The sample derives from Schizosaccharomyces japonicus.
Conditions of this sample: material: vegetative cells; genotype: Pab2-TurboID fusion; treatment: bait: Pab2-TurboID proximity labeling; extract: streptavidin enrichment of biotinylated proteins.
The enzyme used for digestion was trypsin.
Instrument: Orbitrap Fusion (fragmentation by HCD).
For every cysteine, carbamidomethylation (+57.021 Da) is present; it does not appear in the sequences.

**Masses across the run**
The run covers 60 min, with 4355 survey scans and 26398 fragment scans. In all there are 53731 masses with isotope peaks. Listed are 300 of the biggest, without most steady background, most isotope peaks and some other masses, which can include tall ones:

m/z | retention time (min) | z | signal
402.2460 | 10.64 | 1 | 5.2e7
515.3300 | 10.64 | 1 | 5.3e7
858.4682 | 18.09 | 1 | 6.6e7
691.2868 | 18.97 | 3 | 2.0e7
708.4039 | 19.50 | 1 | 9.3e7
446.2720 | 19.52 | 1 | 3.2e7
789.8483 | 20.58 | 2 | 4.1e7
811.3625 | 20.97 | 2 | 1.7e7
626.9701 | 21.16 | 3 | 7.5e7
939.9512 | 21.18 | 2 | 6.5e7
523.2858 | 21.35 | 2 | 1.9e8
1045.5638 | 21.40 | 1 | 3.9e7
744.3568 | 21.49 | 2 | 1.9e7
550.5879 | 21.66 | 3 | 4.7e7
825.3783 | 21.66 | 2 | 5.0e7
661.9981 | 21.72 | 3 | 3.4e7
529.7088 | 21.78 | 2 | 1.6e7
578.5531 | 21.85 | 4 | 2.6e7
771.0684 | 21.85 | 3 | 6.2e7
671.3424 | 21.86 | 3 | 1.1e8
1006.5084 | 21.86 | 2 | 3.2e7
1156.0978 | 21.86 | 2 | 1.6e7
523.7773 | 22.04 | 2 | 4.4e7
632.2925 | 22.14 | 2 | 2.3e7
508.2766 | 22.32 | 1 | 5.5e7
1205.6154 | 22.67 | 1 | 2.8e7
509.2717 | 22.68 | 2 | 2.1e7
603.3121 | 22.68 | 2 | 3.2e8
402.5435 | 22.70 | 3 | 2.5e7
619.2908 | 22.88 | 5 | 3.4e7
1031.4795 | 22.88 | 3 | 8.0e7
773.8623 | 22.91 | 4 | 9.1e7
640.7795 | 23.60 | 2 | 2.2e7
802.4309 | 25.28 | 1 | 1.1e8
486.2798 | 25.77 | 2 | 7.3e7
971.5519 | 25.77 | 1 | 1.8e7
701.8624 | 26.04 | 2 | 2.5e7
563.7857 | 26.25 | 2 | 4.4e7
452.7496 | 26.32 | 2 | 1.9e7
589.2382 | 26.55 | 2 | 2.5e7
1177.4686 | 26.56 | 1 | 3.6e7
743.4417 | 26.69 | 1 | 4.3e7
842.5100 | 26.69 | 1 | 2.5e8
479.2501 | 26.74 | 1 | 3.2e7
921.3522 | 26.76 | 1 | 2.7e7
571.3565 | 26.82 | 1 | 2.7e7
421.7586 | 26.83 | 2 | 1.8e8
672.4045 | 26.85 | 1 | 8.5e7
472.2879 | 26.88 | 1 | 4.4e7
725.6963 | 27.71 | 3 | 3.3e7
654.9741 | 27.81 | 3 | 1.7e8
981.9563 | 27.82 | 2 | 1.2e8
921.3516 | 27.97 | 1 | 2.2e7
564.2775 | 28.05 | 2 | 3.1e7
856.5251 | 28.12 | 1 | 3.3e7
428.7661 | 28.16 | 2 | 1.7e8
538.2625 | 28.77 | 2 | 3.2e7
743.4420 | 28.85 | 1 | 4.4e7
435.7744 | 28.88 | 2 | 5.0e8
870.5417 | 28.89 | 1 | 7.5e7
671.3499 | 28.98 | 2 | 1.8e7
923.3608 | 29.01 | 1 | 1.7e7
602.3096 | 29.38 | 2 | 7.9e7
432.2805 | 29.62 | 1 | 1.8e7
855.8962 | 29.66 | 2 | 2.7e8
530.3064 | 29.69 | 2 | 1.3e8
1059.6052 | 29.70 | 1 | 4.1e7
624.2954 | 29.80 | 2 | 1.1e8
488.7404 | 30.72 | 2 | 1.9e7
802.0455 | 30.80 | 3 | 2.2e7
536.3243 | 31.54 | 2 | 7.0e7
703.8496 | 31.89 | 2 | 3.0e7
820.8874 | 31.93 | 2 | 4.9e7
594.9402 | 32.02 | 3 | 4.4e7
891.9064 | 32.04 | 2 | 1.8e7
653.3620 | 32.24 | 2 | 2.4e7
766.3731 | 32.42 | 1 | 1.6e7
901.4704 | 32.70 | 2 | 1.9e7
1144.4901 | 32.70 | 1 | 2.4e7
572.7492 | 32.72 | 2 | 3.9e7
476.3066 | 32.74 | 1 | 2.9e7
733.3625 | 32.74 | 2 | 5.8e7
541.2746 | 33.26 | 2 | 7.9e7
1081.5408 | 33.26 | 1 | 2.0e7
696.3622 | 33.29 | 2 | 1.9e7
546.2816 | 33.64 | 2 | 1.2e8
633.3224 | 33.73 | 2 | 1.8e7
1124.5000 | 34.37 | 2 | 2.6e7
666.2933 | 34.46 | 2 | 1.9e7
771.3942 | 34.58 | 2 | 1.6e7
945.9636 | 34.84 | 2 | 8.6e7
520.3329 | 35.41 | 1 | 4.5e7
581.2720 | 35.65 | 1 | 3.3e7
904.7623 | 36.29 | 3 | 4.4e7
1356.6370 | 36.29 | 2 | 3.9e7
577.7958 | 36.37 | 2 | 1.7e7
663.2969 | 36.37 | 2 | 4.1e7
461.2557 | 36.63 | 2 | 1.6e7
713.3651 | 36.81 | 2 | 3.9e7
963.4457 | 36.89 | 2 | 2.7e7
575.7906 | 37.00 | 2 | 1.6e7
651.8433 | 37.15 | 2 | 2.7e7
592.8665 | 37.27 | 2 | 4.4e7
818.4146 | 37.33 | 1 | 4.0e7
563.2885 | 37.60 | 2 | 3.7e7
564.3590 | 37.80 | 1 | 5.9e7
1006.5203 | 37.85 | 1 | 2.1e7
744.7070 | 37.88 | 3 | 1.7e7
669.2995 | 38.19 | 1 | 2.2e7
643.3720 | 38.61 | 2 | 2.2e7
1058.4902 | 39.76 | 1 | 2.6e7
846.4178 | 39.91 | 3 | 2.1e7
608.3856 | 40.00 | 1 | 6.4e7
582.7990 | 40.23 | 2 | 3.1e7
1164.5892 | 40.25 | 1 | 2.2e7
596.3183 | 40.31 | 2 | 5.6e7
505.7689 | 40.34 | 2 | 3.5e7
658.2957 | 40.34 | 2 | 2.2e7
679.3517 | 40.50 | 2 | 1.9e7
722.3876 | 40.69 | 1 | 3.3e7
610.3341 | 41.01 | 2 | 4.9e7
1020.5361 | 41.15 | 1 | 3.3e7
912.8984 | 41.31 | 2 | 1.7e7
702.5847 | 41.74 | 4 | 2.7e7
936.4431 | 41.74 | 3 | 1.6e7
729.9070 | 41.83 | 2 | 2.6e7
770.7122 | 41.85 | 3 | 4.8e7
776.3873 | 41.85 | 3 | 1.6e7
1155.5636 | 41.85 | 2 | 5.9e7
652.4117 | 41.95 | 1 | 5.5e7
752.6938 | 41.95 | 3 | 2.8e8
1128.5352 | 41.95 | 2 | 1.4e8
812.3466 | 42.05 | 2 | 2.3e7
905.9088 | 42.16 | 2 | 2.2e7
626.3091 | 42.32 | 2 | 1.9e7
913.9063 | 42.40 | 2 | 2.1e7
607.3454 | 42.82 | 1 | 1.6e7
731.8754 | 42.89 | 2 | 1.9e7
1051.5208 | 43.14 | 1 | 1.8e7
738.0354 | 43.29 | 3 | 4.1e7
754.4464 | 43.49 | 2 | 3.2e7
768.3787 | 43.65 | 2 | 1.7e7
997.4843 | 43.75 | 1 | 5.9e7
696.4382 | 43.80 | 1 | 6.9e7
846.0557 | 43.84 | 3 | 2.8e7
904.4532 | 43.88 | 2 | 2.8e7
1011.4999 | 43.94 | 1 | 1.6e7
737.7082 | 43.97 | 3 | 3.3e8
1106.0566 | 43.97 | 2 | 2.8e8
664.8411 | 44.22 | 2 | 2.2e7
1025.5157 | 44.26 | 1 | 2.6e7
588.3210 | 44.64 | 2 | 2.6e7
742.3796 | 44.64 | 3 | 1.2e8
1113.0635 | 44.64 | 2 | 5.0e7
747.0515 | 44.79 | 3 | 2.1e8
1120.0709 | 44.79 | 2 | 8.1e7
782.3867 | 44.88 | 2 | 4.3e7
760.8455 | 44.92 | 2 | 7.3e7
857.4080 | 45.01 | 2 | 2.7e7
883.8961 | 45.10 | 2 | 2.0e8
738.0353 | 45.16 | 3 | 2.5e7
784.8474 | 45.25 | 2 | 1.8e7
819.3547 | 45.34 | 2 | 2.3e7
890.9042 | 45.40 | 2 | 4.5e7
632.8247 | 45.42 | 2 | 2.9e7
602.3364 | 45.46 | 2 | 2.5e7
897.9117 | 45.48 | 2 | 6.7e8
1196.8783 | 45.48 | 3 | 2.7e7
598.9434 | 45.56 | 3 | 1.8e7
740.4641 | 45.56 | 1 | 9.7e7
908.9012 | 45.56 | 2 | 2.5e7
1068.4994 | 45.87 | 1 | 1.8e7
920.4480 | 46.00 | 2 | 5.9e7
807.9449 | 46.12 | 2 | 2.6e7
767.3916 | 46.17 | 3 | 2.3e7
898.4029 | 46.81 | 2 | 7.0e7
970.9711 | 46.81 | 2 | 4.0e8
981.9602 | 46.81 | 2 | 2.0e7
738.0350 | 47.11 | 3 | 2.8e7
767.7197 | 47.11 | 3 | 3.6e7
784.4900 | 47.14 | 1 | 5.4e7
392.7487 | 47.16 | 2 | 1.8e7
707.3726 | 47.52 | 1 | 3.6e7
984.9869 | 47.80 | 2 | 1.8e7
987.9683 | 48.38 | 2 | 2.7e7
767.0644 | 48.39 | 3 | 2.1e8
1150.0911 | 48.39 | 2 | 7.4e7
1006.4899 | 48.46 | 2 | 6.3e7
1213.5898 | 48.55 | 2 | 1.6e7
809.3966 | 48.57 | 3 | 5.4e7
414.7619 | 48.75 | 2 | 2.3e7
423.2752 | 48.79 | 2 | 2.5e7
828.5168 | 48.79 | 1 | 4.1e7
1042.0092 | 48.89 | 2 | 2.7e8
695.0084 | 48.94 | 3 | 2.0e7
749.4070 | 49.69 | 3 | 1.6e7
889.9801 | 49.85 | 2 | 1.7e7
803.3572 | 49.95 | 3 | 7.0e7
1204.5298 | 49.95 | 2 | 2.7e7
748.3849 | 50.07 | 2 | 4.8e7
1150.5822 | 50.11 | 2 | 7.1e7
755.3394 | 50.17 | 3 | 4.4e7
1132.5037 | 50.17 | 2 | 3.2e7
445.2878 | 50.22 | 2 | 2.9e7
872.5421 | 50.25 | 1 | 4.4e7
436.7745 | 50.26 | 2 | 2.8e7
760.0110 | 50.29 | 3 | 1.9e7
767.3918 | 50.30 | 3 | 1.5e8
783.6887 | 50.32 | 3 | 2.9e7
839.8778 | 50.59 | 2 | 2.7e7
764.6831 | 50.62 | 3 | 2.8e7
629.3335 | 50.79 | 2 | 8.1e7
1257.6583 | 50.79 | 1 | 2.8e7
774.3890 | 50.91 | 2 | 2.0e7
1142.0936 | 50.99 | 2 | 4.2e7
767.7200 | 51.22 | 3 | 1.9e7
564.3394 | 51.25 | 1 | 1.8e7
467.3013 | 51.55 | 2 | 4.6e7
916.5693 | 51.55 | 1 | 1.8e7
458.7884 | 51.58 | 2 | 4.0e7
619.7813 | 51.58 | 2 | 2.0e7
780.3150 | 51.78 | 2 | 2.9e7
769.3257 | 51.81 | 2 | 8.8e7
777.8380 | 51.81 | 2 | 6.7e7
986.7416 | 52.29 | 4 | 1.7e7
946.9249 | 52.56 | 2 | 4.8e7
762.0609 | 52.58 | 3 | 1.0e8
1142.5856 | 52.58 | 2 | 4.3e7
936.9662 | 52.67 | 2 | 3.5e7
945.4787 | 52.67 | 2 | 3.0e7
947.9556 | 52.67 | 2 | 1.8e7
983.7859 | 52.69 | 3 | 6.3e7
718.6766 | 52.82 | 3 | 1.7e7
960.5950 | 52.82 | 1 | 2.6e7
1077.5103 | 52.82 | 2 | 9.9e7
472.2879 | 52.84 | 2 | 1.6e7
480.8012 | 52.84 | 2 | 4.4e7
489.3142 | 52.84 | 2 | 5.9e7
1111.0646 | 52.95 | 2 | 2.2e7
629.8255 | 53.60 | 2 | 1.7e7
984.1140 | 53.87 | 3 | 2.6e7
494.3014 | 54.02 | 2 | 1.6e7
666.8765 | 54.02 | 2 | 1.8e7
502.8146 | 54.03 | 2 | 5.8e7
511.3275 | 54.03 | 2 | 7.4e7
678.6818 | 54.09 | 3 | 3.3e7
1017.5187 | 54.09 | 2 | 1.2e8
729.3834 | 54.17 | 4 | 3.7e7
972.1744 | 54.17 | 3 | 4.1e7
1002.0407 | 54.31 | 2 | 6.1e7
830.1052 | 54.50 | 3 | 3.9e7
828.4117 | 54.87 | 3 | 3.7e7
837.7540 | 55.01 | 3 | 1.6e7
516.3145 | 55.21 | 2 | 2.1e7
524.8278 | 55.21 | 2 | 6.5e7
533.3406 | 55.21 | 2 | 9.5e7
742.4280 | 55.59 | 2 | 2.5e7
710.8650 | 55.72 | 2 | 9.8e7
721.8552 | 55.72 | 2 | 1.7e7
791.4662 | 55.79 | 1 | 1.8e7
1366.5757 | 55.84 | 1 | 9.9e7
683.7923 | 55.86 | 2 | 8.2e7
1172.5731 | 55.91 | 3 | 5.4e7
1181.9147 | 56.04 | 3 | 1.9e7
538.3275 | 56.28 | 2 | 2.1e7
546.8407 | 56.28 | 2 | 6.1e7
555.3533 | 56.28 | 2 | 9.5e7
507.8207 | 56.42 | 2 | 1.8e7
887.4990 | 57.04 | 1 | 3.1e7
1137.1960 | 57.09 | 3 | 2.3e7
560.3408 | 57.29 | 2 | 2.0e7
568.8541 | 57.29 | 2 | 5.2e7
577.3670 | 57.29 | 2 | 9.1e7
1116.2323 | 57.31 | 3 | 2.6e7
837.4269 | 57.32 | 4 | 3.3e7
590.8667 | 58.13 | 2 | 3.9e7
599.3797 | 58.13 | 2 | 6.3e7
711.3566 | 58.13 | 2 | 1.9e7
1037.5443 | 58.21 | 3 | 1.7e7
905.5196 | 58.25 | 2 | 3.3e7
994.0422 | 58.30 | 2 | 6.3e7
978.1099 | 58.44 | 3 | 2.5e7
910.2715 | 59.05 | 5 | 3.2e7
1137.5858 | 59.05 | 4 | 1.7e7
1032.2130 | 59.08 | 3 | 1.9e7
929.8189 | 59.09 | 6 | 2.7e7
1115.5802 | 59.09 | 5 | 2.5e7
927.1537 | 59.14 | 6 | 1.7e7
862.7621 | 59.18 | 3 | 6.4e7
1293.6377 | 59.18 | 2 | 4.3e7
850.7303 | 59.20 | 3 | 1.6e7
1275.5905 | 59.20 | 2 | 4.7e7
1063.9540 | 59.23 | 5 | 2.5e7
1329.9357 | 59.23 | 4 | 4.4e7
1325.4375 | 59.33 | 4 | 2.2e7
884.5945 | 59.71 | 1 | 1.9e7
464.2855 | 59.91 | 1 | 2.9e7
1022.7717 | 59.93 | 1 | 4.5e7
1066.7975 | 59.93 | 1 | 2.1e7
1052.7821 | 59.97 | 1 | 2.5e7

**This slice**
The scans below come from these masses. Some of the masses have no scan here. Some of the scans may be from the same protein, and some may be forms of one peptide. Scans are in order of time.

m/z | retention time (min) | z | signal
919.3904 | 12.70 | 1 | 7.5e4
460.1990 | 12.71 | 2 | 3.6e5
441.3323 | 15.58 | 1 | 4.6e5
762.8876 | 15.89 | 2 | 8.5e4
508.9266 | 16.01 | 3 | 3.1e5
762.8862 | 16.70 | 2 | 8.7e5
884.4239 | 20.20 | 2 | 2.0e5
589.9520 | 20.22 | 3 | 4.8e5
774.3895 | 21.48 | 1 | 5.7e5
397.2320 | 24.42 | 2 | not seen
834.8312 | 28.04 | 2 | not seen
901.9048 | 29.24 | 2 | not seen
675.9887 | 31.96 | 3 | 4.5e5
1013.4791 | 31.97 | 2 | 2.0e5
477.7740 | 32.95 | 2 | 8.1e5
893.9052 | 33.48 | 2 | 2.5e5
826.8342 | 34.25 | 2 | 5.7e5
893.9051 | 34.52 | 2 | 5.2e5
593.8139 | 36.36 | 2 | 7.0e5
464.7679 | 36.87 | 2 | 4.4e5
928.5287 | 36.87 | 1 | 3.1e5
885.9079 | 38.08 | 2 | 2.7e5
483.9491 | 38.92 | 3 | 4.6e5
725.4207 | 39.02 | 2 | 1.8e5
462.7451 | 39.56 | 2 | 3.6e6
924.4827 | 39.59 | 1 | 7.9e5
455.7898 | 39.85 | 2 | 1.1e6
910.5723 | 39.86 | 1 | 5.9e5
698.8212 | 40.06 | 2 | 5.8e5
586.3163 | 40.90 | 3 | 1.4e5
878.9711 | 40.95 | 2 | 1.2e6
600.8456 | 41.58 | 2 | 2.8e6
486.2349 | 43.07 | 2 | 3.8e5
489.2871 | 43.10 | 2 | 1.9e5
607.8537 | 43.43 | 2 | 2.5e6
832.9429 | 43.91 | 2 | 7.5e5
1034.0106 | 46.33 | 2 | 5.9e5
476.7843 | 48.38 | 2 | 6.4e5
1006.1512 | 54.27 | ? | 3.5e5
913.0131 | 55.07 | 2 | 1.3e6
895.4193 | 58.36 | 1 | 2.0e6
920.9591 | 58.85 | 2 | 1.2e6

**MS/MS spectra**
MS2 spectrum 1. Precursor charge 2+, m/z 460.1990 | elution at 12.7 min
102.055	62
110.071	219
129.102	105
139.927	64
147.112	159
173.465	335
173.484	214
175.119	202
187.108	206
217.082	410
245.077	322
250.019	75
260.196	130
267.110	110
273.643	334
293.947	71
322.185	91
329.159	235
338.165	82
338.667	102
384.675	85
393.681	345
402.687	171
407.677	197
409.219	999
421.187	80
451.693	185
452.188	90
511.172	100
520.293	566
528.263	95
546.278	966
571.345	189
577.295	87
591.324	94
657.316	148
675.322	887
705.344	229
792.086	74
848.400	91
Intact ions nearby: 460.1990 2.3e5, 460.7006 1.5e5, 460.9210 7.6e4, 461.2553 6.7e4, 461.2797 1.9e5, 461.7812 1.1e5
Shortlist:
  DEEHSFR | 0.99
From: Small ribosomal subunit protein eS1 (rps1, B6JWF7)
Assignments:
102.055 → immonium E
110.071 → immonium H
175.119 → y1+
217.082 → a2+
245.077 → b2+
267.110 → EH internal
273.643 → y4++
322.185 → y2+
329.159 → y5-H2O++
338.165 → y5++
393.681 → y6-H2O++
402.687 → y6++
409.219 → y3+
528.263 → y4-H2O+
546.278 → y4+
657.316 → y5-H2O+
675.322 → y5+

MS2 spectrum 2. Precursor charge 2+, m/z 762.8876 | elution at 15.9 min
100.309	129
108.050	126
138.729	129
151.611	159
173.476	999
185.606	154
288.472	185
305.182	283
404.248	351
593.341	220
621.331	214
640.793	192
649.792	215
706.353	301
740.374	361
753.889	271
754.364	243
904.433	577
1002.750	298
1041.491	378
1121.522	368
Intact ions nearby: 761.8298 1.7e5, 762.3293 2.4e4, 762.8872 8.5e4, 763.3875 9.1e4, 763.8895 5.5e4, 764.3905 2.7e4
Shortlist:
  LLEQHGEAQDVGTK | 0.45
  ILEQHGEAQDVGTK | 0.45
Leucine and isoleucine cannot be told apart here.
From: Small ribosomal subunit protein eS1 (rps1, B6JWF7)
Assignments, taking the likeliest candidate:
305.182 → y3+
404.248 → y4+
593.341 → a5+
621.331 → b5+
640.793 → y12-H2O++
649.792 → y12++
706.353 → y13++
753.889 → p-H2O++
754.364 → p-NH3++
904.433 → y9+
1041.491 → y10+
1121.522 → b10+

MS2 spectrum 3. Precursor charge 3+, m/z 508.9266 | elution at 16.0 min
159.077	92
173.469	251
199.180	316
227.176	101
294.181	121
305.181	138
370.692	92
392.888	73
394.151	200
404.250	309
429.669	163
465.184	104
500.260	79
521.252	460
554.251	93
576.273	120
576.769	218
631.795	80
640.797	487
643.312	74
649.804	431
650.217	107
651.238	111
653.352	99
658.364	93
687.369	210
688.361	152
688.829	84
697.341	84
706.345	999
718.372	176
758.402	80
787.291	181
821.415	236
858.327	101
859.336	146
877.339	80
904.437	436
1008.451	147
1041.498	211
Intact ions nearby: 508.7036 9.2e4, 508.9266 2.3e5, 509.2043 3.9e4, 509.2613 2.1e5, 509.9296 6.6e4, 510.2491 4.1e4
Shortlist:
  LLEQHGEAQDVGTK | 0.50
  ILEQHGEAQDVGTK | 0.50
Leucine and isoleucine cannot be told apart here.
From: Small ribosomal subunit protein eS1 (rps1, B6JWF7)
Assignments, taking the likeliest candidate:
159.077 → GT internal
199.180 → a2+
227.176 → b2+
305.181 → y3+
404.250 → y4+
521.252 → y10++
576.273 → y11-H2O++
576.769 → y11-NH3++
640.797 → y12-H2O++
649.804 → y12++
697.341 → y13-H2O++
706.345 → y13++
718.372 → y7+
904.437 → y9+
1041.498 → y10+

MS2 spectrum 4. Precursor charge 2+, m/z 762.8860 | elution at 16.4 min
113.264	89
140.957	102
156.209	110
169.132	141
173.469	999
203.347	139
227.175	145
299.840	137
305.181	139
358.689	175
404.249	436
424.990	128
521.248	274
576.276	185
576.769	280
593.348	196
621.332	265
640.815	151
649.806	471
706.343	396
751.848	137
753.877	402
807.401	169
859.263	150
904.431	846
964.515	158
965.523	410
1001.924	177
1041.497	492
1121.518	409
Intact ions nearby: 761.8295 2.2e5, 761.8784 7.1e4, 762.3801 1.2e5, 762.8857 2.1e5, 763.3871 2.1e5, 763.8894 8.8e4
Shortlist:
  LLEQHGEAQDVGTK | 0.50
  ILEQHGEAQDVGTK | 0.50
Leucine and isoleucine cannot be told apart here.
From: Small ribosomal subunit protein eS1 (rps1, B6JWF7)
Assignments, taking the likeliest candidate:
227.175 → b2+
305.181 → y3+
404.249 → y4+
521.248 → y10++
576.276 → y11-H2O++
576.769 → y11-NH3++
621.332 → b5+
649.806 → y12++
706.343 → y13++
753.877 → p-H2O++
807.401 → b7+
904.431 → y9+
1041.497 → y10+
1121.518 → b10+

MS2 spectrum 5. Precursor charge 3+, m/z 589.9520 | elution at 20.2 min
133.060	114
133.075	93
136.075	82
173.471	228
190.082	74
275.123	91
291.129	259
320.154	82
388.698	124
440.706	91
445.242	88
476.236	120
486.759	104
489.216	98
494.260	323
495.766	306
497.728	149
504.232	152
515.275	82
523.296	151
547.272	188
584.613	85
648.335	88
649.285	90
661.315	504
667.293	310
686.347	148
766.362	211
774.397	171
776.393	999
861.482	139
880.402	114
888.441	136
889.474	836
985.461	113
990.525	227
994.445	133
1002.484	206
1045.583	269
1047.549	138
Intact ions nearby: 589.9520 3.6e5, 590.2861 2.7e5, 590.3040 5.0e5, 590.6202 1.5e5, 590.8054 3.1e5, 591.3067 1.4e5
Shortlist:
  HHQTYVNNLNAAEEK | 0.99
From: Superoxide dismutase (sod2, B6K3W1)
Assignments:
136.075 → immonium Y
275.123 → b2+
440.706 → b7++
476.236 → y4+
489.216 → b8-NH3++
497.728 → b8++
504.232 → b4+
547.272 → y5+
649.285 → b5-H2O+
661.315 → y6+
667.293 → b5+
766.362 → b6+
774.397 → y7+
880.402 → b7+
888.441 → y8+
985.461 → y9-NH3+
994.445 → b8+
1002.484 → y9+

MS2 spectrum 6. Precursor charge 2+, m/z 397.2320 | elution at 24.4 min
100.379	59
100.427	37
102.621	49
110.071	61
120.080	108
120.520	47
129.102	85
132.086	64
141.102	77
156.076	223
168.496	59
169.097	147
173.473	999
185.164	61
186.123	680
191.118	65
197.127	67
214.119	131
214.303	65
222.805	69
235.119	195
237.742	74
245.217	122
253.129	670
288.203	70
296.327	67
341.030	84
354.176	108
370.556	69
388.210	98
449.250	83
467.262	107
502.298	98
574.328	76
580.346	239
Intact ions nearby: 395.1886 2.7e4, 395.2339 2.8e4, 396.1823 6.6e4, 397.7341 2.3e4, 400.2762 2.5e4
Shortlist:
  NVILTPH | 0.99
From: phosphoglycerate dehydrogenase (ser3, B6K248)
Assignments:
110.071 → immonium H
156.076 → y1+
186.123 → a2+
214.119 → b2+
235.119 → y2-H2O+
253.129 → y2+
354.176 → y3+
449.250 → y4-H2O+
467.262 → y4+
580.346 → y5+

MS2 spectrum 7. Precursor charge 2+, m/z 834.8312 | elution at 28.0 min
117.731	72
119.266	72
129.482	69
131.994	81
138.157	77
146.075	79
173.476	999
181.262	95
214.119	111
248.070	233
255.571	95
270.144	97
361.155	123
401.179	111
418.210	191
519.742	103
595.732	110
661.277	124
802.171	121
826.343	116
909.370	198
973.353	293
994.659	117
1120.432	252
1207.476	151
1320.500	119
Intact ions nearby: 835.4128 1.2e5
Shortlist:
  SCLTSFGGM[Oxidation]DM[Oxidation]TSDK | 0.90
From: a variant or close relative of Small ribosomal subunit protein eS1 (rps1, B6JWF7)
Assignments:
248.070 → b2+
361.155 → b3+
595.732 → y11-NH3++
909.370 → y9-CH4SO+
973.353 → y9+
1120.432 → y10+
1207.476 → y11+
1320.500 → b12+

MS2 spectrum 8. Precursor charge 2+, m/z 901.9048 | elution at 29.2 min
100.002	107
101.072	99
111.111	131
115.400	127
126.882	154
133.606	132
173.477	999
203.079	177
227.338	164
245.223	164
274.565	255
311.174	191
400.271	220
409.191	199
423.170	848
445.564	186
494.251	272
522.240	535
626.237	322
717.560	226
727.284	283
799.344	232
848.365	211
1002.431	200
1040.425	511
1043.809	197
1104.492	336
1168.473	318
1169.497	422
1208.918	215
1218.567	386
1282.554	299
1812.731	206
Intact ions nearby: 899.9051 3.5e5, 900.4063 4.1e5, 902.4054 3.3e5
Shortlist:
  M[Oxidation]FQVIQNQATGCSM[Oxidation]R | 0.99
From: Small ribosomal subunit protein eS1 (rps1, B6JWF7)
Assignments:
101.072 → immonium Q
409.191 → y3+
423.170 → b3+
522.240 → b4+
626.237 → y5+
727.284 → y6+
1040.425 → y9+
1104.492 → y10-CH4SO+
1168.473 → y10+

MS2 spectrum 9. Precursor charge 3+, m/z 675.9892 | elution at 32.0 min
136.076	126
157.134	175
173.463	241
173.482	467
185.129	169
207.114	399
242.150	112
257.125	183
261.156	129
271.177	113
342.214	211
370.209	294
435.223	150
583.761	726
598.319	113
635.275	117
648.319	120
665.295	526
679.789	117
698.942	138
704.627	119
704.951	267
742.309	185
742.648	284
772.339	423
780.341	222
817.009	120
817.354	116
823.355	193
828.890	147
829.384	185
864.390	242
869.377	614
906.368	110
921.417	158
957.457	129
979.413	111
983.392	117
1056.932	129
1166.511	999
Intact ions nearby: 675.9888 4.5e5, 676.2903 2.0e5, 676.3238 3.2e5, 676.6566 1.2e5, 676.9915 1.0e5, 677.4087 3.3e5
Shortlist:
  IAGGAIDVYPAEPHSN[Deamidated]GDNK | 0.90
From: phosphoglycerate dehydrogenase (ser3, B6K248)
Assignments:
136.076 → immonium Y
157.134 → a2+
185.129 → b2+
242.150 → b3+
257.125 → AGGA internal
261.156 → y2+
342.214 → a5+
370.209 → b5+
583.761 → y11++
598.319 → b7+
635.275 → y6+
665.295 → y12++
772.339 → y14++
828.890 → y15++
829.384 → y15++ isotope
864.390 → y16++
869.377 → y8+
921.417 → y18++
1166.511 → y11+

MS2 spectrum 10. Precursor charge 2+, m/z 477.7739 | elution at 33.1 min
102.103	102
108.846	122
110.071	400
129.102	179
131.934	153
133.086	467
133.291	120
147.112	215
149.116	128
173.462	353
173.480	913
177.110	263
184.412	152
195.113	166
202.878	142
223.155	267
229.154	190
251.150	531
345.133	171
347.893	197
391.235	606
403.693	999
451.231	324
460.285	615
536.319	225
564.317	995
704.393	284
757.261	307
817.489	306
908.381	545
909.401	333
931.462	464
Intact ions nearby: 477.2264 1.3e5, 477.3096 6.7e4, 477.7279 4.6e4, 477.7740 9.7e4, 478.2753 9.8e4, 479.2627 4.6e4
Shortlist:
  HLEALPFK | 0.98
From: phosphoglycerate dehydrogenase (ser3, B6K248)
Assignments:
110.071 → immonium H
129.102 → y1-H2O+
147.112 → y1+
223.155 → a2+
251.150 → b2+
391.235 → y3+
451.231 → b4+
536.319 → a5+
564.317 → b5+
704.393 → y6+
817.489 → y7+

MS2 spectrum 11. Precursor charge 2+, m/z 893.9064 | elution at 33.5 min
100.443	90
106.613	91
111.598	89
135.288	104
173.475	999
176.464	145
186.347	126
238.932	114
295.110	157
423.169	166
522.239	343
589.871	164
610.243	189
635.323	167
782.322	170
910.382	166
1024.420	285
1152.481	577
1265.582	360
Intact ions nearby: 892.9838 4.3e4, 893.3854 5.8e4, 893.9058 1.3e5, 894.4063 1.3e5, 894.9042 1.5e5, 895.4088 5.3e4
Compared with scan 8, the neutral mass is about 16.00 Da lighter. Recurring here: that scan's b3+ and b4+. Moved by the same mass: scan 8's y5+ to 610.243, y9+ to 1024.420, y10+ to 1152.481.
Shortlist:
  M[Oxidation]FQVIQNQATGCSMR | 0.99
From: Small ribosomal subunit protein eS1 (rps1, B6JWF7)
Assignments:
295.110 → b2+
423.169 → b3+
522.239 → b4+
610.243 → y5+
635.323 → b5+
782.322 → y7+
910.382 → y8+
1024.420 → y9+
1152.481 → y10+
1265.582 → y11+

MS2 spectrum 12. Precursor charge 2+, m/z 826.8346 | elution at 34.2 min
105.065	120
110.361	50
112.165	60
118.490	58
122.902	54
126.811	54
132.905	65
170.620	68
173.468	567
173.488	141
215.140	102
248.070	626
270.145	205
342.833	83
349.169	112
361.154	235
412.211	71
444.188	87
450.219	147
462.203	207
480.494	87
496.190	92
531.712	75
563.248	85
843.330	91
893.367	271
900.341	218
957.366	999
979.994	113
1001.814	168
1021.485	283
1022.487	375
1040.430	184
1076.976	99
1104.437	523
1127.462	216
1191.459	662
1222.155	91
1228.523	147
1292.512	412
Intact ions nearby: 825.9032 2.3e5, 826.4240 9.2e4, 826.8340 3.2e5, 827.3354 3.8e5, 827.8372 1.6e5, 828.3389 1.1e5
Compared with scan 7, the neutral mass is about 15.99 Da lighter. The peaks in common include that scan's b2+ and b3+. Shifted by that mass: scan 7's y10+ to 1104.437, y11+ to 1191.459.
Shortlist:
  SCLTSFGGM[Oxidation]DMTSDK | 0.65
  SCLTSFGGMDM[Oxidation]TSDK | 0.35
Positional isomers that this scan does not fully resolve.
From: a variant or close relative of Small ribosomal subunit protein eS1 (rps1, B6JWF7)
Assignments, taking the likeliest candidate:
215.140 → LT internal
248.070 → b2+
349.169 → y3+
361.154 → b3+
444.188 → b4-H2O+
450.219 → y4+
462.203 → b4+
563.248 → y5-H2O+
843.330 → y7+
893.367 → y9-CH4SO+
900.341 → y8+
957.366 → b9+
1040.430 → y10-CH4SO+
1104.437 → y10+
1127.462 → y11-CH4SO+
1191.459 → y11+
1292.512 → y12+

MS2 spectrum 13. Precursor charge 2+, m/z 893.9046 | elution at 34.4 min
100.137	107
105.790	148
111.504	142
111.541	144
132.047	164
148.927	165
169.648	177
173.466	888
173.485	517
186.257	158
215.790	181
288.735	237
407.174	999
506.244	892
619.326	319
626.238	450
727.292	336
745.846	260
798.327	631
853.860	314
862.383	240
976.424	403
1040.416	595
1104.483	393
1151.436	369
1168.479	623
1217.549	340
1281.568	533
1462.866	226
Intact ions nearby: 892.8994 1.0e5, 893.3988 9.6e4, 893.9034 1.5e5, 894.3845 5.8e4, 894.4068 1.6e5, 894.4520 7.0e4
Relative to scan 8, this peptide measures about 16.00 Da lighter. Recurring here: that scan's y5+, y6+, y9+ and y10+. Shifted by that mass: that scan's b3+ to 407.174, b4+ to 506.244.
Shortlist:
  MFQVIQNQATGCSM[Oxidation]R | 0.99
From: Small ribosomal subunit protein eS1 (rps1, B6JWF7)
Assignments:
407.174 → b3+
506.244 → b4+
619.326 → b5+
626.238 → y5+
727.292 → y6+
745.846 → y13-H2O++
798.327 → y7+
862.383 → y8-CH4SO+
976.424 → y9-CH4SO+
1040.416 → y9+
1104.483 → y10-CH4SO+
1168.479 → y10+
1281.568 → y11+

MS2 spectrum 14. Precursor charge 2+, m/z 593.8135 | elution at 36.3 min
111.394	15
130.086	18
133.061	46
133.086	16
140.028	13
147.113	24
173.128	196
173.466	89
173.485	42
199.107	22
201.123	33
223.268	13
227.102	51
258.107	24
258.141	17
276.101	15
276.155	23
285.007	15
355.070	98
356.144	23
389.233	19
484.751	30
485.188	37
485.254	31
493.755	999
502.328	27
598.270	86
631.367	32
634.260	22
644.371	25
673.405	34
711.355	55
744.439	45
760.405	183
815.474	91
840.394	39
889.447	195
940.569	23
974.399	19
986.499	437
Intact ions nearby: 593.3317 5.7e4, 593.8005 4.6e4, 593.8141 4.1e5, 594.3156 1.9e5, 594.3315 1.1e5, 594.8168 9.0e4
Shortlist:
  SLPEEELIEK | 0.99
From: phosphoglycerate dehydrogenase (ser3, B6K248)
Assignments:
130.086 → y1-NH3+
147.113 → y1+
173.128 → a2+
199.107 → PE-CO internal
201.123 → b2+
227.102 → PE internal
258.141 → y2-H2O+
276.155 → y2+
356.144 → PEE internal
389.233 → y3+
484.751 → y8-H2O++
485.188 → PEEE internal
485.254 → y8-H2O++ isotope
493.755 → y8++
502.328 → y4+
598.270 → PEEEL internal
631.367 → y5+
711.355 → PEEELI internal
760.405 → y6+
889.447 → y7+
986.499 → y8+

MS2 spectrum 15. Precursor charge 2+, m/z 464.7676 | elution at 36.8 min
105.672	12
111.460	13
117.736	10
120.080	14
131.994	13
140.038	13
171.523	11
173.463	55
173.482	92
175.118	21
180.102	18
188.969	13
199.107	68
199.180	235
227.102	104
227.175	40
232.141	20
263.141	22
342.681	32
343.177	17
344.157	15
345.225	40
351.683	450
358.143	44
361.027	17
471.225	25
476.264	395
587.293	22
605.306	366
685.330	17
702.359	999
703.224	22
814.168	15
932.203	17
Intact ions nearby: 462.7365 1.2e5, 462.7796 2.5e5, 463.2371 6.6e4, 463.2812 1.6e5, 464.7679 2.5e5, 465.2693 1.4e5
Shortlist:
  LIPEMIGR | 0.99
From: a variant or close relative of Small ribosomal subunit protein eS1 (rps1, B6JWF7)
Assignments:
175.118 → y1+
199.107 → PE-CO internal
199.180 → a2+
227.102 → PE internal
227.175 → b2+
232.141 → y2+
342.681 → y6-H2O++
345.225 → y3+
351.683 → y6++
358.143 → PEM internal
471.225 → IPEM internal
476.264 → y4+
587.293 → y5-H2O+
605.306 → y5+
685.330 → y6-NH3+
702.359 → y6+

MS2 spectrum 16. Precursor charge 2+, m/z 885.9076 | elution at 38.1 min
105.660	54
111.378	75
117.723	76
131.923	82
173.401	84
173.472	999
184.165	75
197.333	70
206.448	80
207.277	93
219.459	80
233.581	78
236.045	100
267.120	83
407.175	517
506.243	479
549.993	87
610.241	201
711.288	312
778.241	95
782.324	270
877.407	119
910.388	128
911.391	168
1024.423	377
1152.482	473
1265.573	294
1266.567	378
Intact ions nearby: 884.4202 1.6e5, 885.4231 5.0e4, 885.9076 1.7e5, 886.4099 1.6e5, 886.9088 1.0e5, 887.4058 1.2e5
Relative to scan 13, this peptide measures about 15.99 Da lighter. Shared peaks include scan 13's b3+ and b4+. Shifted by that mass: scan 13's y5+ to 610.241, y6+ to 711.288, y7+ to 782.324, y9+ to 1024.423, y10+ to 1152.482.
Shortlist:
  MFQVIQNQATGCSMR | 0.99
From: Small ribosomal subunit protein eS1 (rps1, B6JWF7)
Assignments:
407.175 → b3+
506.243 → b4+
610.241 → y5+
711.288 → y6+
782.324 → y7+
877.407 → p-NH3++
910.388 → y8+
1024.423 → y9+
1152.482 → y10+
1265.573 → y11+
1266.567 → y11+ isotope

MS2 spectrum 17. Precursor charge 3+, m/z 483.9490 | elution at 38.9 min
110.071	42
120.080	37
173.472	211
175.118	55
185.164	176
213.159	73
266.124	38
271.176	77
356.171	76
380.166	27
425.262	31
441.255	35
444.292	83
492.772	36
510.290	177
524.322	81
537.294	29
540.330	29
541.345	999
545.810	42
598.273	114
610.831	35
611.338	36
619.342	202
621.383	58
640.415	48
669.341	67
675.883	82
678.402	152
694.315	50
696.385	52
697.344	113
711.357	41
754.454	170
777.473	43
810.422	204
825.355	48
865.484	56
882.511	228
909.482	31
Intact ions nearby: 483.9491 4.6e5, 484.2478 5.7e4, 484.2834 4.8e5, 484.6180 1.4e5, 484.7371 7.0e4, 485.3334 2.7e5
Shortlist:
  VLFAHQNVPGVLR | 0.99
From: phosphoglycerate dehydrogenase (ser3, B6K248)
Assignments:
110.071 → immonium H
120.080 → immonium F
175.118 → y1+
185.164 → a2+
213.159 → b2+
266.124 → HQ internal
271.176 → y5++
356.171 → FAH internal
380.166 → HQN internal
444.292 → y4+
510.290 → y9++
524.322 → y5-NH3+
537.294 → y10-NH3++
541.345 → y5+
545.810 → y10++
610.831 → y11-NH3++
611.338 → y11-NH3++ isotope
619.342 → y11++
640.415 → y6+
675.883 → y12++
696.385 → b6+
754.454 → y7+
810.422 → b7+
865.484 → y8-NH3+
882.511 → y8+

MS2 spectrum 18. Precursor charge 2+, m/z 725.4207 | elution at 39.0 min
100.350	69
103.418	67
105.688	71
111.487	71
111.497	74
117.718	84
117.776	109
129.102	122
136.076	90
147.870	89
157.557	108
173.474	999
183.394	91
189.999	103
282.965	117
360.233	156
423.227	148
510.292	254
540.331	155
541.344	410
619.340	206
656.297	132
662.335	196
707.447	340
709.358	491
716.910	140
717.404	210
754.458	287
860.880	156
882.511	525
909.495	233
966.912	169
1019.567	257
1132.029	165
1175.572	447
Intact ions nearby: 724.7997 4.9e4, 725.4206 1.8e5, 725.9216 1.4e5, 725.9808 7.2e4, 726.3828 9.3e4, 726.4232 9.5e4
Same neutral mass as scan 17, at another charge and at about the same time. Recurring here: scan 17's y5+, y7+, y8+, y9++ and y11++.
Shortlist:
  VLFAHQNVPGVLR | 0.99
From: phosphoglycerate dehydrogenase (ser3, B6K248)
Assignments:
360.233 → b3+
510.292 → y9++
541.344 → y5+
619.340 → y11++
716.910 → p-NH3++
754.458 → y7+
882.511 → y8+
909.495 → b8+
1019.567 → y9+

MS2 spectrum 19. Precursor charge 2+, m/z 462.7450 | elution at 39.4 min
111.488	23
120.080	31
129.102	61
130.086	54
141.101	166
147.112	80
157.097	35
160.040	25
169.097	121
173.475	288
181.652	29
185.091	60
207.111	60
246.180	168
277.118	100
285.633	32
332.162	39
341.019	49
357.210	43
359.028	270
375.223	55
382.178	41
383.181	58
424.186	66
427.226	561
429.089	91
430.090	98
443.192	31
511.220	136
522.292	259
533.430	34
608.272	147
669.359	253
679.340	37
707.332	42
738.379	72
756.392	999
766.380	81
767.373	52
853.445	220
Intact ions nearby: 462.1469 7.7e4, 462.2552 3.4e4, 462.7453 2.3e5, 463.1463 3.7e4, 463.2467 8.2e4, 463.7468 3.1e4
Shortlist:
  APSFFEVK | 0.99
From: Small ribosomal subunit protein eS1 (rps1, B6JWF7)
Assignments:
120.080 → immonium F
129.102 → y1-H2O+
130.086 → y1-NH3+
141.101 → a2+
147.112 → y1+
157.097 → PS-CO internal
169.097 → b2+
185.091 → PS internal
246.180 → y2+
277.118 → FE internal
332.162 → PSF internal
357.210 → y3-H2O+
375.223 → y3+
382.178 → SFF internal
424.186 → FFE internal
427.226 → y7++
511.220 → SFFE internal
522.292 → y4+
608.272 → PSFFE internal
669.359 → y5+
738.379 → y6-H2O+
756.392 → y6+
853.445 → y7+

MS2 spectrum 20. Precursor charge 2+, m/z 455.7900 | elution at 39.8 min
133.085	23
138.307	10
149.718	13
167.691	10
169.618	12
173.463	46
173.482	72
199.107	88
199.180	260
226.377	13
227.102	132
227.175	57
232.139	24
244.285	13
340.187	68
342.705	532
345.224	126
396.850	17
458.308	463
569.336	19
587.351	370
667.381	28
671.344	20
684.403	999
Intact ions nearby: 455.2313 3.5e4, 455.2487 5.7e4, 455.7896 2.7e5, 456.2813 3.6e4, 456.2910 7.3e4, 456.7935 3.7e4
Shortlist:
  LIPEIIGR | 0.99
From: Small ribosomal subunit protein eS1 (rps1, B6JWF7)
Assignments:
199.107 → PE-CO internal
199.180 → a2+
227.102 → PE internal
227.175 → b2+
232.139 → y2+
340.187 → IPE internal
342.705 → y6++
345.224 → y3+
458.308 → y4+
569.336 → y5-H2O+
587.351 → y5+
667.381 → y6-NH3+
684.403 → y6+

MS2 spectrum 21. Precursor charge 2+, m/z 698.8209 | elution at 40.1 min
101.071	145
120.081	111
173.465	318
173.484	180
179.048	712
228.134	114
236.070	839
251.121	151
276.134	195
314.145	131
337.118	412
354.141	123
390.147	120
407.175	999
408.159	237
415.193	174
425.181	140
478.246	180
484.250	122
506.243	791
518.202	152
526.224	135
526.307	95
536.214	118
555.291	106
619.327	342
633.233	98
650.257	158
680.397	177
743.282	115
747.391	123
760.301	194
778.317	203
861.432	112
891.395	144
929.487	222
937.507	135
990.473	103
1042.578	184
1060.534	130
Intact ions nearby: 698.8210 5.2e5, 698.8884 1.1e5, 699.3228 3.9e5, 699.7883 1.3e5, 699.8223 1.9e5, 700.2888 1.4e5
Relative to scan 16, the neutral mass is about 374.17 Da lighter. The peaks in common include that scan's b3+ and b4+. Moved by the same mass: scan 16's y5+ to 236.070 (y2+ here), y6+ to 337.118 (y3+ here), y7+ to 408.159 (y4+ here), y8+ to 536.214 (y5+ here), y9+ to 650.257 (y6+ here).
Shortlist:
  MFQVIQNQATGC | 0.99
From: Small ribosomal subunit protein eS1 (rps1, B6JWF7)
Assignments:
101.071 → immonium Q
120.081 → immonium F
179.048 → y1+
228.134 → QV internal
236.070 → y2+
251.121 → a2+
276.134 → FQ internal
314.145 → NQA internal
337.118 → y3+
390.147 → b3-NH3+
407.175 → b3+
408.159 → y4+
415.193 → NQAT internal
478.246 → a4+
484.250 → IQNQ internal
506.243 → b4+
518.202 → y5-H2O+
536.214 → y5+
619.327 → b5+
633.233 → y6-NH3+
650.257 → y6+
747.391 → b6+
760.301 → y7-H2O+
778.317 → y7+
861.432 → b7+
891.395 → y8+
990.473 → y9+
1060.534 → b9+

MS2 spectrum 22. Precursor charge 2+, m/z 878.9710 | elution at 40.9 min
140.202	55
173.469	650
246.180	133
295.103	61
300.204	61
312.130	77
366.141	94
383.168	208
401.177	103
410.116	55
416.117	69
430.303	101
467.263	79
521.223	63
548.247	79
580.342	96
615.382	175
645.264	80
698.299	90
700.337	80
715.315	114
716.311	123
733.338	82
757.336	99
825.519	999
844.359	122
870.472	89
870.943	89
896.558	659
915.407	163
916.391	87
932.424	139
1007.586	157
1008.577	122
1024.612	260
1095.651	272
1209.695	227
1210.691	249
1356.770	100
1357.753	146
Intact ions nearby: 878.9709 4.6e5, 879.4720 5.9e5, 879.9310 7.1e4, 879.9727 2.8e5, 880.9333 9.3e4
Shortlist:
  SAGGGAFNAQAPLGQAIVK | 0.99
From: Superoxide dismutase (sod2, B6K3W1)
Assignments:
246.180 → y2+
312.130 → b5-H2O+
383.168 → b6-H2O+
401.177 → b6+
430.303 → y4+
467.263 → PLGQA internal
548.247 → b7+
580.342 → PLGQAI internal
615.382 → y6+
645.264 → b8-NH3+
715.315 → b9-H2O+
825.519 → y8+
844.359 → b10-NH3+
896.558 → y9+
932.424 → b11+
1007.586 → y10-NH3+
1024.612 → y10+
1095.651 → y11+
1209.695 → y12+
1210.691 → y12+ isotope
1356.770 → y13+

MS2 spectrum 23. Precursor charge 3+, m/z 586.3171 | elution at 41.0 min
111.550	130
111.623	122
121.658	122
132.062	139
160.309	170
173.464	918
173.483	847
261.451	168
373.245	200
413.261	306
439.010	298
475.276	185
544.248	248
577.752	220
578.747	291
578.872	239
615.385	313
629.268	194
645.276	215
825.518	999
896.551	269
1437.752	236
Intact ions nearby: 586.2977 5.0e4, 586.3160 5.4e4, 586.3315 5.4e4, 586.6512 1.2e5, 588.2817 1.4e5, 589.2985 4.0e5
Same neutral mass as scan 22, in a different charge state and at about the same time. The peaks in common include that scan's y6+, y8+ and y9+.
Shortlist:
  SAGGGAFNAQAPLGQAIVK | 0.60
  anything else | 0.40
From: Superoxide dismutase (sod2, B6K3W1), if the peptide is right
Assignments:
413.261 → y8++
615.385 → y6+
825.518 → y8+
896.551 → y9+

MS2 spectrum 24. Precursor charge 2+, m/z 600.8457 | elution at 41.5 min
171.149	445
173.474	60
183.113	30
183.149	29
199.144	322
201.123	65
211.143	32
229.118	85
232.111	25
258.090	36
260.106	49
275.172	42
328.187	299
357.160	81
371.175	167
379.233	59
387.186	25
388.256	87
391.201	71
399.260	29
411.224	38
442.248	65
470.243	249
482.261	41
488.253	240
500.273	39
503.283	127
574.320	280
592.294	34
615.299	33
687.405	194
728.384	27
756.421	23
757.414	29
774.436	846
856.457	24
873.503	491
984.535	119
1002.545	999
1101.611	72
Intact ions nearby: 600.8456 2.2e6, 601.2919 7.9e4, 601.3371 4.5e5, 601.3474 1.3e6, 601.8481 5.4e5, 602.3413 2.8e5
Shortlist:
  VVEVSLADLQK | 0.99
From: a variant or close relative of Small ribosomal subunit protein eS1 (rps1, B6JWF7)
Assignments:
171.149 → a2+
183.113 → SL-H2O internal
199.144 → b2+
201.123 → SL internal
229.118 → VE internal
275.172 → y2+
328.187 → b3+
387.186 → SLAD internal
388.256 → y3+
503.283 → y4+
574.320 → y5+
687.405 → y6+
756.421 → y7-H2O+
757.414 → y7-NH3+
774.436 → y7+
873.503 → y8+
984.535 → y9-H2O+
1002.545 → y9+
1101.611 → y10+

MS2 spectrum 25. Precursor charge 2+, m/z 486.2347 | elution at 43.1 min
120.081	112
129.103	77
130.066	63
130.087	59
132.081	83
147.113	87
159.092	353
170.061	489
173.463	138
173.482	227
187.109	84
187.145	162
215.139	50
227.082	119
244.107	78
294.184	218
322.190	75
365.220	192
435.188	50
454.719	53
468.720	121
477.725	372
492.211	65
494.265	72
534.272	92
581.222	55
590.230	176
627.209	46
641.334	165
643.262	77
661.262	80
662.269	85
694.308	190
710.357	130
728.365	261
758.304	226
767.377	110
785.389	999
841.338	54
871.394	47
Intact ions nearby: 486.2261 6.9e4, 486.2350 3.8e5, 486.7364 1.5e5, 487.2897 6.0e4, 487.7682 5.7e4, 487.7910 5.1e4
Shortlist:
  WGSFEAFK | 0.99
From: Superoxide dismutase (sod2, B6K3W1)
Assignments:
120.081 → immonium F
129.103 → y1-H2O+
130.087 → y1-NH3+
147.113 → y1+
159.092 → immonium W
244.107 → b2+
294.184 → y2+
365.220 → y3+
435.188 → SFEA internal
477.725 → p-NH3++
494.265 → y4+
641.334 → y5+
710.357 → y6-H2O+
728.365 → y6+
767.377 → y7-H2O+
785.389 → y7+

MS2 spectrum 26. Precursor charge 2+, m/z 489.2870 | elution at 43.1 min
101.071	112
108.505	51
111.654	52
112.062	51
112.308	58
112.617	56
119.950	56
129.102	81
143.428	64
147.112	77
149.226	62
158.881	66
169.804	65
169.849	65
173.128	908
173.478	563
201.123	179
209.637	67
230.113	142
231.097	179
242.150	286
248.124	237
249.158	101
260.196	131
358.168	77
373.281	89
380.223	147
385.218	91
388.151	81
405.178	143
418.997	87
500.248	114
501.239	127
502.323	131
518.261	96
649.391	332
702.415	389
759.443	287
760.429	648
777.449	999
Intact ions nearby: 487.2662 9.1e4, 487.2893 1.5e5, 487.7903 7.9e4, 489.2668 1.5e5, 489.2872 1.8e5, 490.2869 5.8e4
Shortlist:
  TVQFELLK | 0.98
From: DNA-directed RNA polymerase III subunit RPC9 (rpc17, B6K353)
Assignments:
101.071 → immonium Q
129.102 → y1-H2O+
147.112 → y1+
173.128 → a2+
201.123 → b2+
260.196 → y2+
373.281 → y3+
380.223 → y6-H2O++
405.178 → QFE internal
502.323 → y4+
518.261 → QFEL internal
649.391 → y5+
759.443 → y6-H2O+
760.429 → y6-NH3+
777.449 → y6+

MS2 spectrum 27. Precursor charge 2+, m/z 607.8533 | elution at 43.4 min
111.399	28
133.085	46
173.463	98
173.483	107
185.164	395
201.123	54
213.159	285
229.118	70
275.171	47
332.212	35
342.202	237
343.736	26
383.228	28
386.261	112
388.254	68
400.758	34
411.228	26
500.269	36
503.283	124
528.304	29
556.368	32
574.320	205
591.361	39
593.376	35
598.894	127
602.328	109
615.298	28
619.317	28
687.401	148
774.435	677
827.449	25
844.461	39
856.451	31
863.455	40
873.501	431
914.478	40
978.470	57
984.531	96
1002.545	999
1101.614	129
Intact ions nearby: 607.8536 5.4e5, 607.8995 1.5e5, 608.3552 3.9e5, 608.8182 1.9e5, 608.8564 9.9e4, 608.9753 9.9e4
Shortlist:
  IVEVSLADLQK | 0.99
From: Small ribosomal subunit protein eS1 (rps1, B6JWF7)
Assignments:
185.164 → a2+
201.123 → SL internal
213.159 → b2+
229.118 → VE internal
275.171 → y2+
342.202 → b3+
388.254 → y3+
503.283 → y4+
528.304 → b5+
574.320 → y5+
687.401 → y6+
774.435 → y7+
827.449 → b8+
873.501 → y8+
984.531 → y9-H2O+
1002.545 → y9+
1101.614 → y10+

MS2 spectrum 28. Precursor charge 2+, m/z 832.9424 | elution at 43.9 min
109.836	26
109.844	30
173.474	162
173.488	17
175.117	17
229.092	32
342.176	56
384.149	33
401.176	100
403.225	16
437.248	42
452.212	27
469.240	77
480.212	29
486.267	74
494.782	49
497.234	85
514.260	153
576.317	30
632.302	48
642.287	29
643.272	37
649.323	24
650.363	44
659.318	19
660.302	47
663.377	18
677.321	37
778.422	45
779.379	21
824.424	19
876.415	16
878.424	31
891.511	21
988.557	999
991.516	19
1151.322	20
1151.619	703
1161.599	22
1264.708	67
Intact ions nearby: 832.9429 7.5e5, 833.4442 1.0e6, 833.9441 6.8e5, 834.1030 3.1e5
Shortlist:
  ATNNIYPLQNVYVR | 0.99
From: a variant or close relative of Small ribosomal subunit protein eS1 (rps1, B6JWF7)
Assignments:
175.117 → y1+
229.092 → NN internal
342.176 → NNI internal
384.149 → b4-NH3+
401.176 → b4+
437.248 → y3+
486.267 → y8-NH3++
494.782 → y8++
497.234 → b5-NH3+
514.260 → b5+
576.317 → y9++
650.363 → y5+
659.318 → b6-H2O+
660.302 → b6-NH3+
677.321 → b6+
778.422 → y6+
824.424 → p-NH3++
891.511 → y7+
988.557 → y8+
1151.619 → y9+
1264.708 → y10+

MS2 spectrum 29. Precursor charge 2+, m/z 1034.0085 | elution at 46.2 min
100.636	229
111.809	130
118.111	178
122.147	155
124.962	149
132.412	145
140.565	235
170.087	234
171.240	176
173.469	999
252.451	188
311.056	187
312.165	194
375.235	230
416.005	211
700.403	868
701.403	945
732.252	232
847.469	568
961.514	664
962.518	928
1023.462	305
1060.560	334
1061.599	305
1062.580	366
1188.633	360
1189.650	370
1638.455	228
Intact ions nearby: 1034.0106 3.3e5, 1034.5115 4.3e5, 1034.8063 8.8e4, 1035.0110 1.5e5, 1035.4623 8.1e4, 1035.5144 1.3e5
Shortlist:
  YINEGNSTGAVNFPEVSLR | 0.90
From: phosphoglycerate dehydrogenase (ser3, B6K248)
Assignments:
375.235 → y3+
700.403 → y6+
847.469 → y7+
961.514 → y8+
1060.560 → y9+
1188.633 → y11+

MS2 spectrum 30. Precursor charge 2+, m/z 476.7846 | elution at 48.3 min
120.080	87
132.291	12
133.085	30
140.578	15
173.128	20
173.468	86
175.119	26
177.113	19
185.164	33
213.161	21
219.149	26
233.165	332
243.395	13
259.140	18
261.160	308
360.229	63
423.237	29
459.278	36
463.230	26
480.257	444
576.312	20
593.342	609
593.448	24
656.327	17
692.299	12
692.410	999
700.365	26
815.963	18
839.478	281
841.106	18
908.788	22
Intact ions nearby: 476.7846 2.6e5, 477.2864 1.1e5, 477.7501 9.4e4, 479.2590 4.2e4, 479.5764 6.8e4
Shortlist:
  IFVIGFTR | 0.99
From: Small ribosomal subunit protein eS1 (rps1, B6JWF7)
Assignments:
120.080 → immonium F
175.119 → y1+
185.164 → VI-CO internal
213.161 → VI internal
233.165 → a2+
259.140 → y2-NH3+
261.160 → b2+
360.229 → b3+
423.237 → y3+
463.230 → y4-NH3+
480.257 → y4+
576.312 → y5-NH3+
593.342 → y5+
692.410 → y6+
839.478 → y7+

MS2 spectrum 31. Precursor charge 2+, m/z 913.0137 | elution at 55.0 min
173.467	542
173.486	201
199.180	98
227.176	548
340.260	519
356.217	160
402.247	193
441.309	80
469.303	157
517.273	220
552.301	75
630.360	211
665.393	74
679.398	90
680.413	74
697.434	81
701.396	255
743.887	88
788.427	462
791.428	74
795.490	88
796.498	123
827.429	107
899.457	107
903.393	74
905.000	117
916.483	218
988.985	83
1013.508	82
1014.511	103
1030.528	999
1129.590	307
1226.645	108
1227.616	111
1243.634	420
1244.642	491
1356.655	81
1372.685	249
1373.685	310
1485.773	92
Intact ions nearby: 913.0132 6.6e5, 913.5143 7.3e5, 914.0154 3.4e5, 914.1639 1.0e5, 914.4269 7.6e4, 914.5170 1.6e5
Shortlist:
  ILLLENVNQSALDNLR | 0.99
From: phosphoglycerate dehydrogenase (ser3, B6K248)
Assignments:
199.180 → a2+
227.176 → b2+
340.260 → b3+
356.217 → LLE internal
402.247 → y3+
469.303 → LLLE internal
517.273 → y4+
630.360 → y5+
679.398 → b6-NH3+
701.396 → y6+
788.427 → y7+
795.490 → b7+
899.457 → y8-NH3+
916.483 → y8+
1013.508 → y9-NH3+
1014.511 → y9-NH3+ isotope
1030.528 → y9+
1129.590 → y10+
1243.634 → y11+
1244.642 → y11+ isotope
1372.685 → y12+
1373.685 → y12+ isotope
1485.773 → y13+

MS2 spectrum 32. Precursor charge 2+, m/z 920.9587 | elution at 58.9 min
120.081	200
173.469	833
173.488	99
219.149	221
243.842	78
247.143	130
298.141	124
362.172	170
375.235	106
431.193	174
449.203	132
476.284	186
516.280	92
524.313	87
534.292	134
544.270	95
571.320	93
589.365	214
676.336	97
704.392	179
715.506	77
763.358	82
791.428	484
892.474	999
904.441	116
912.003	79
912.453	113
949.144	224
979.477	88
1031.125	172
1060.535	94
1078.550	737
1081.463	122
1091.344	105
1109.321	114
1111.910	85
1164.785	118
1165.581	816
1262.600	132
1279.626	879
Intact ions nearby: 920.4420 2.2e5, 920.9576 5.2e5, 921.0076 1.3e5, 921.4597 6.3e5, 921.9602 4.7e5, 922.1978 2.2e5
Shortlist:
  FVDSLNSWTSDLTSLR | 0.99
From: phosphoglycerate dehydrogenase (ser3, B6K248)
Assignments:
120.081 → immonium F
219.149 → a2+
247.143 → b2+
362.172 → b3+
375.235 → y3+
431.193 → b4-H2O+
449.203 → b4+
476.284 → y4+
544.270 → b5-H2O+
589.365 → y5+
676.336 → b6+
704.392 → y6+
763.358 → b7+
791.428 → y7+
892.474 → y8+
912.453 → p-NH3++
1060.535 → y9-H2O+
1078.550 → y9+
1165.581 → y10+
1262.600 → y11-NH3+
1279.626 → y11+

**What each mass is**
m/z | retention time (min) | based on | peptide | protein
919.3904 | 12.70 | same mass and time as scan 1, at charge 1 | DEEHSFR | rps1
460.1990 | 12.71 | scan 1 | DEEHSFR | rps1
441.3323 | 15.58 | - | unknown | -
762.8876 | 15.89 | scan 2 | LLEQHGEAQDVGTK (I or L uncertain) | rps1
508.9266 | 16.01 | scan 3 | LLEQHGEAQDVGTK (I or L uncertain) | rps1
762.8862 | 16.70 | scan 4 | LLEQHGEAQDVGTK (I or L uncertain) | rps1
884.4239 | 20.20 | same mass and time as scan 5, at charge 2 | HHQTYVNNLNAAEEK | sod2
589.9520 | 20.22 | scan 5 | HHQTYVNNLNAAEEK | sod2
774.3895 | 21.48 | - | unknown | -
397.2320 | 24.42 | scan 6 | NVILTPH | ser3
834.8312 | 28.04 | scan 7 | SCLTSFGGM[Oxidation]DM[Oxidation]TSDK | a variant or close relative of rps1
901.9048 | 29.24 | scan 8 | M[Oxidation]FQVIQNQATGCSM[Oxidation]R | rps1
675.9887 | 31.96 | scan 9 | IAGGAIDVYPAEPHSN[Deamidated]GDNK | ser3
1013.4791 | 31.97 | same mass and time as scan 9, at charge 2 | IAGGAIDVYPAEPHSN[Deamidated]GDNK | ser3
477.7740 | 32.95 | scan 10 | HLEALPFK | ser3
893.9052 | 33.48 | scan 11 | M[Oxidation]FQVIQNQATGCSMR | rps1
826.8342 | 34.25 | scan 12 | SCLTSFGGM[Oxidation]DMTSDK (site uncertain) | a variant or close relative of rps1
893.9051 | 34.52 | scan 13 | MFQVIQNQATGCSM[Oxidation]R | rps1
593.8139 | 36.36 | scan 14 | SLPEEELIEK | ser3
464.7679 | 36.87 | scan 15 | LIPEMIGR | a variant or close relative of rps1
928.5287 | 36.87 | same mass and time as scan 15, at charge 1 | LIPEMIGR | a variant or close relative of rps1
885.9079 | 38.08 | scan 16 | MFQVIQNQATGCSMR | rps1
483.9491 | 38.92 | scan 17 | VLFAHQNVPGVLR | ser3
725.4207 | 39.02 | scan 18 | VLFAHQNVPGVLR | ser3
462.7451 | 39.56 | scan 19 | APSFFEVK | rps1
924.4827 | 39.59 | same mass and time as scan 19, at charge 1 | APSFFEVK | rps1
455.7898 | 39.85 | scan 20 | LIPEIIGR | rps1
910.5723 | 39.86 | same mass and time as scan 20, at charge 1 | LIPEIIGR | rps1
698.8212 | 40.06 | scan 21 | MFQVIQNQATGC | rps1
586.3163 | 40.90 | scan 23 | SAGGGAFNAQAPLGQAIVK (uncertain) | sod2, if the peptide is right
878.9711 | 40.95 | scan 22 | SAGGGAFNAQAPLGQAIVK | sod2
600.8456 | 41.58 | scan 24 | VVEVSLADLQK | a variant or close relative of rps1
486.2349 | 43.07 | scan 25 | WGSFEAFK | sod2
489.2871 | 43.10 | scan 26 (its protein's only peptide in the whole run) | TVQFELLK | rpc17 (rests on one peptide)
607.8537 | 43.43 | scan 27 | IVEVSLADLQK | rps1
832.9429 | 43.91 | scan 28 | ATNNIYPLQNVYVR | a variant or close relative of rps1
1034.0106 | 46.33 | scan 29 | YINEGNSTGAVNFPEVSLR | ser3
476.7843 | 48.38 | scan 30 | IFVIGFTR | rps1
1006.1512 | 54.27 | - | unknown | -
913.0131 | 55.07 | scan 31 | ILLLENVNQSALDNLR | ser3
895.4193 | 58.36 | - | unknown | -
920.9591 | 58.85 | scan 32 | FVDSLNSWTSDLTSLR | ser3

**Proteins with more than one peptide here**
- Scans 1, 2, 3, 4, 7, 8, 11, 12, 13, 15, 16, 19, 20, 21, 24, 27, 28 and 30: 12 peptides of Small ribosomal subunit protein eS1 (rps1, B6JWF7) or of its close relatives.
- Scans 5, 22 and 25: 3 peptides of Superoxide dismutase (sod2, B6K3W1). These scans cover residues 54-68, 107-125 and 127-134 of its 217 residues. Scan 23 may belong here too.
- Scans 6, 9, 10, 14, 17, 18, 29, 31 and 32: 8 peptides of phosphoglycerate dehydrogenase (ser3, B6K248). These scans cover residues 58-73, 85-94, 302-344, 367-385, 397-409 and 452-459 of its 466 residues.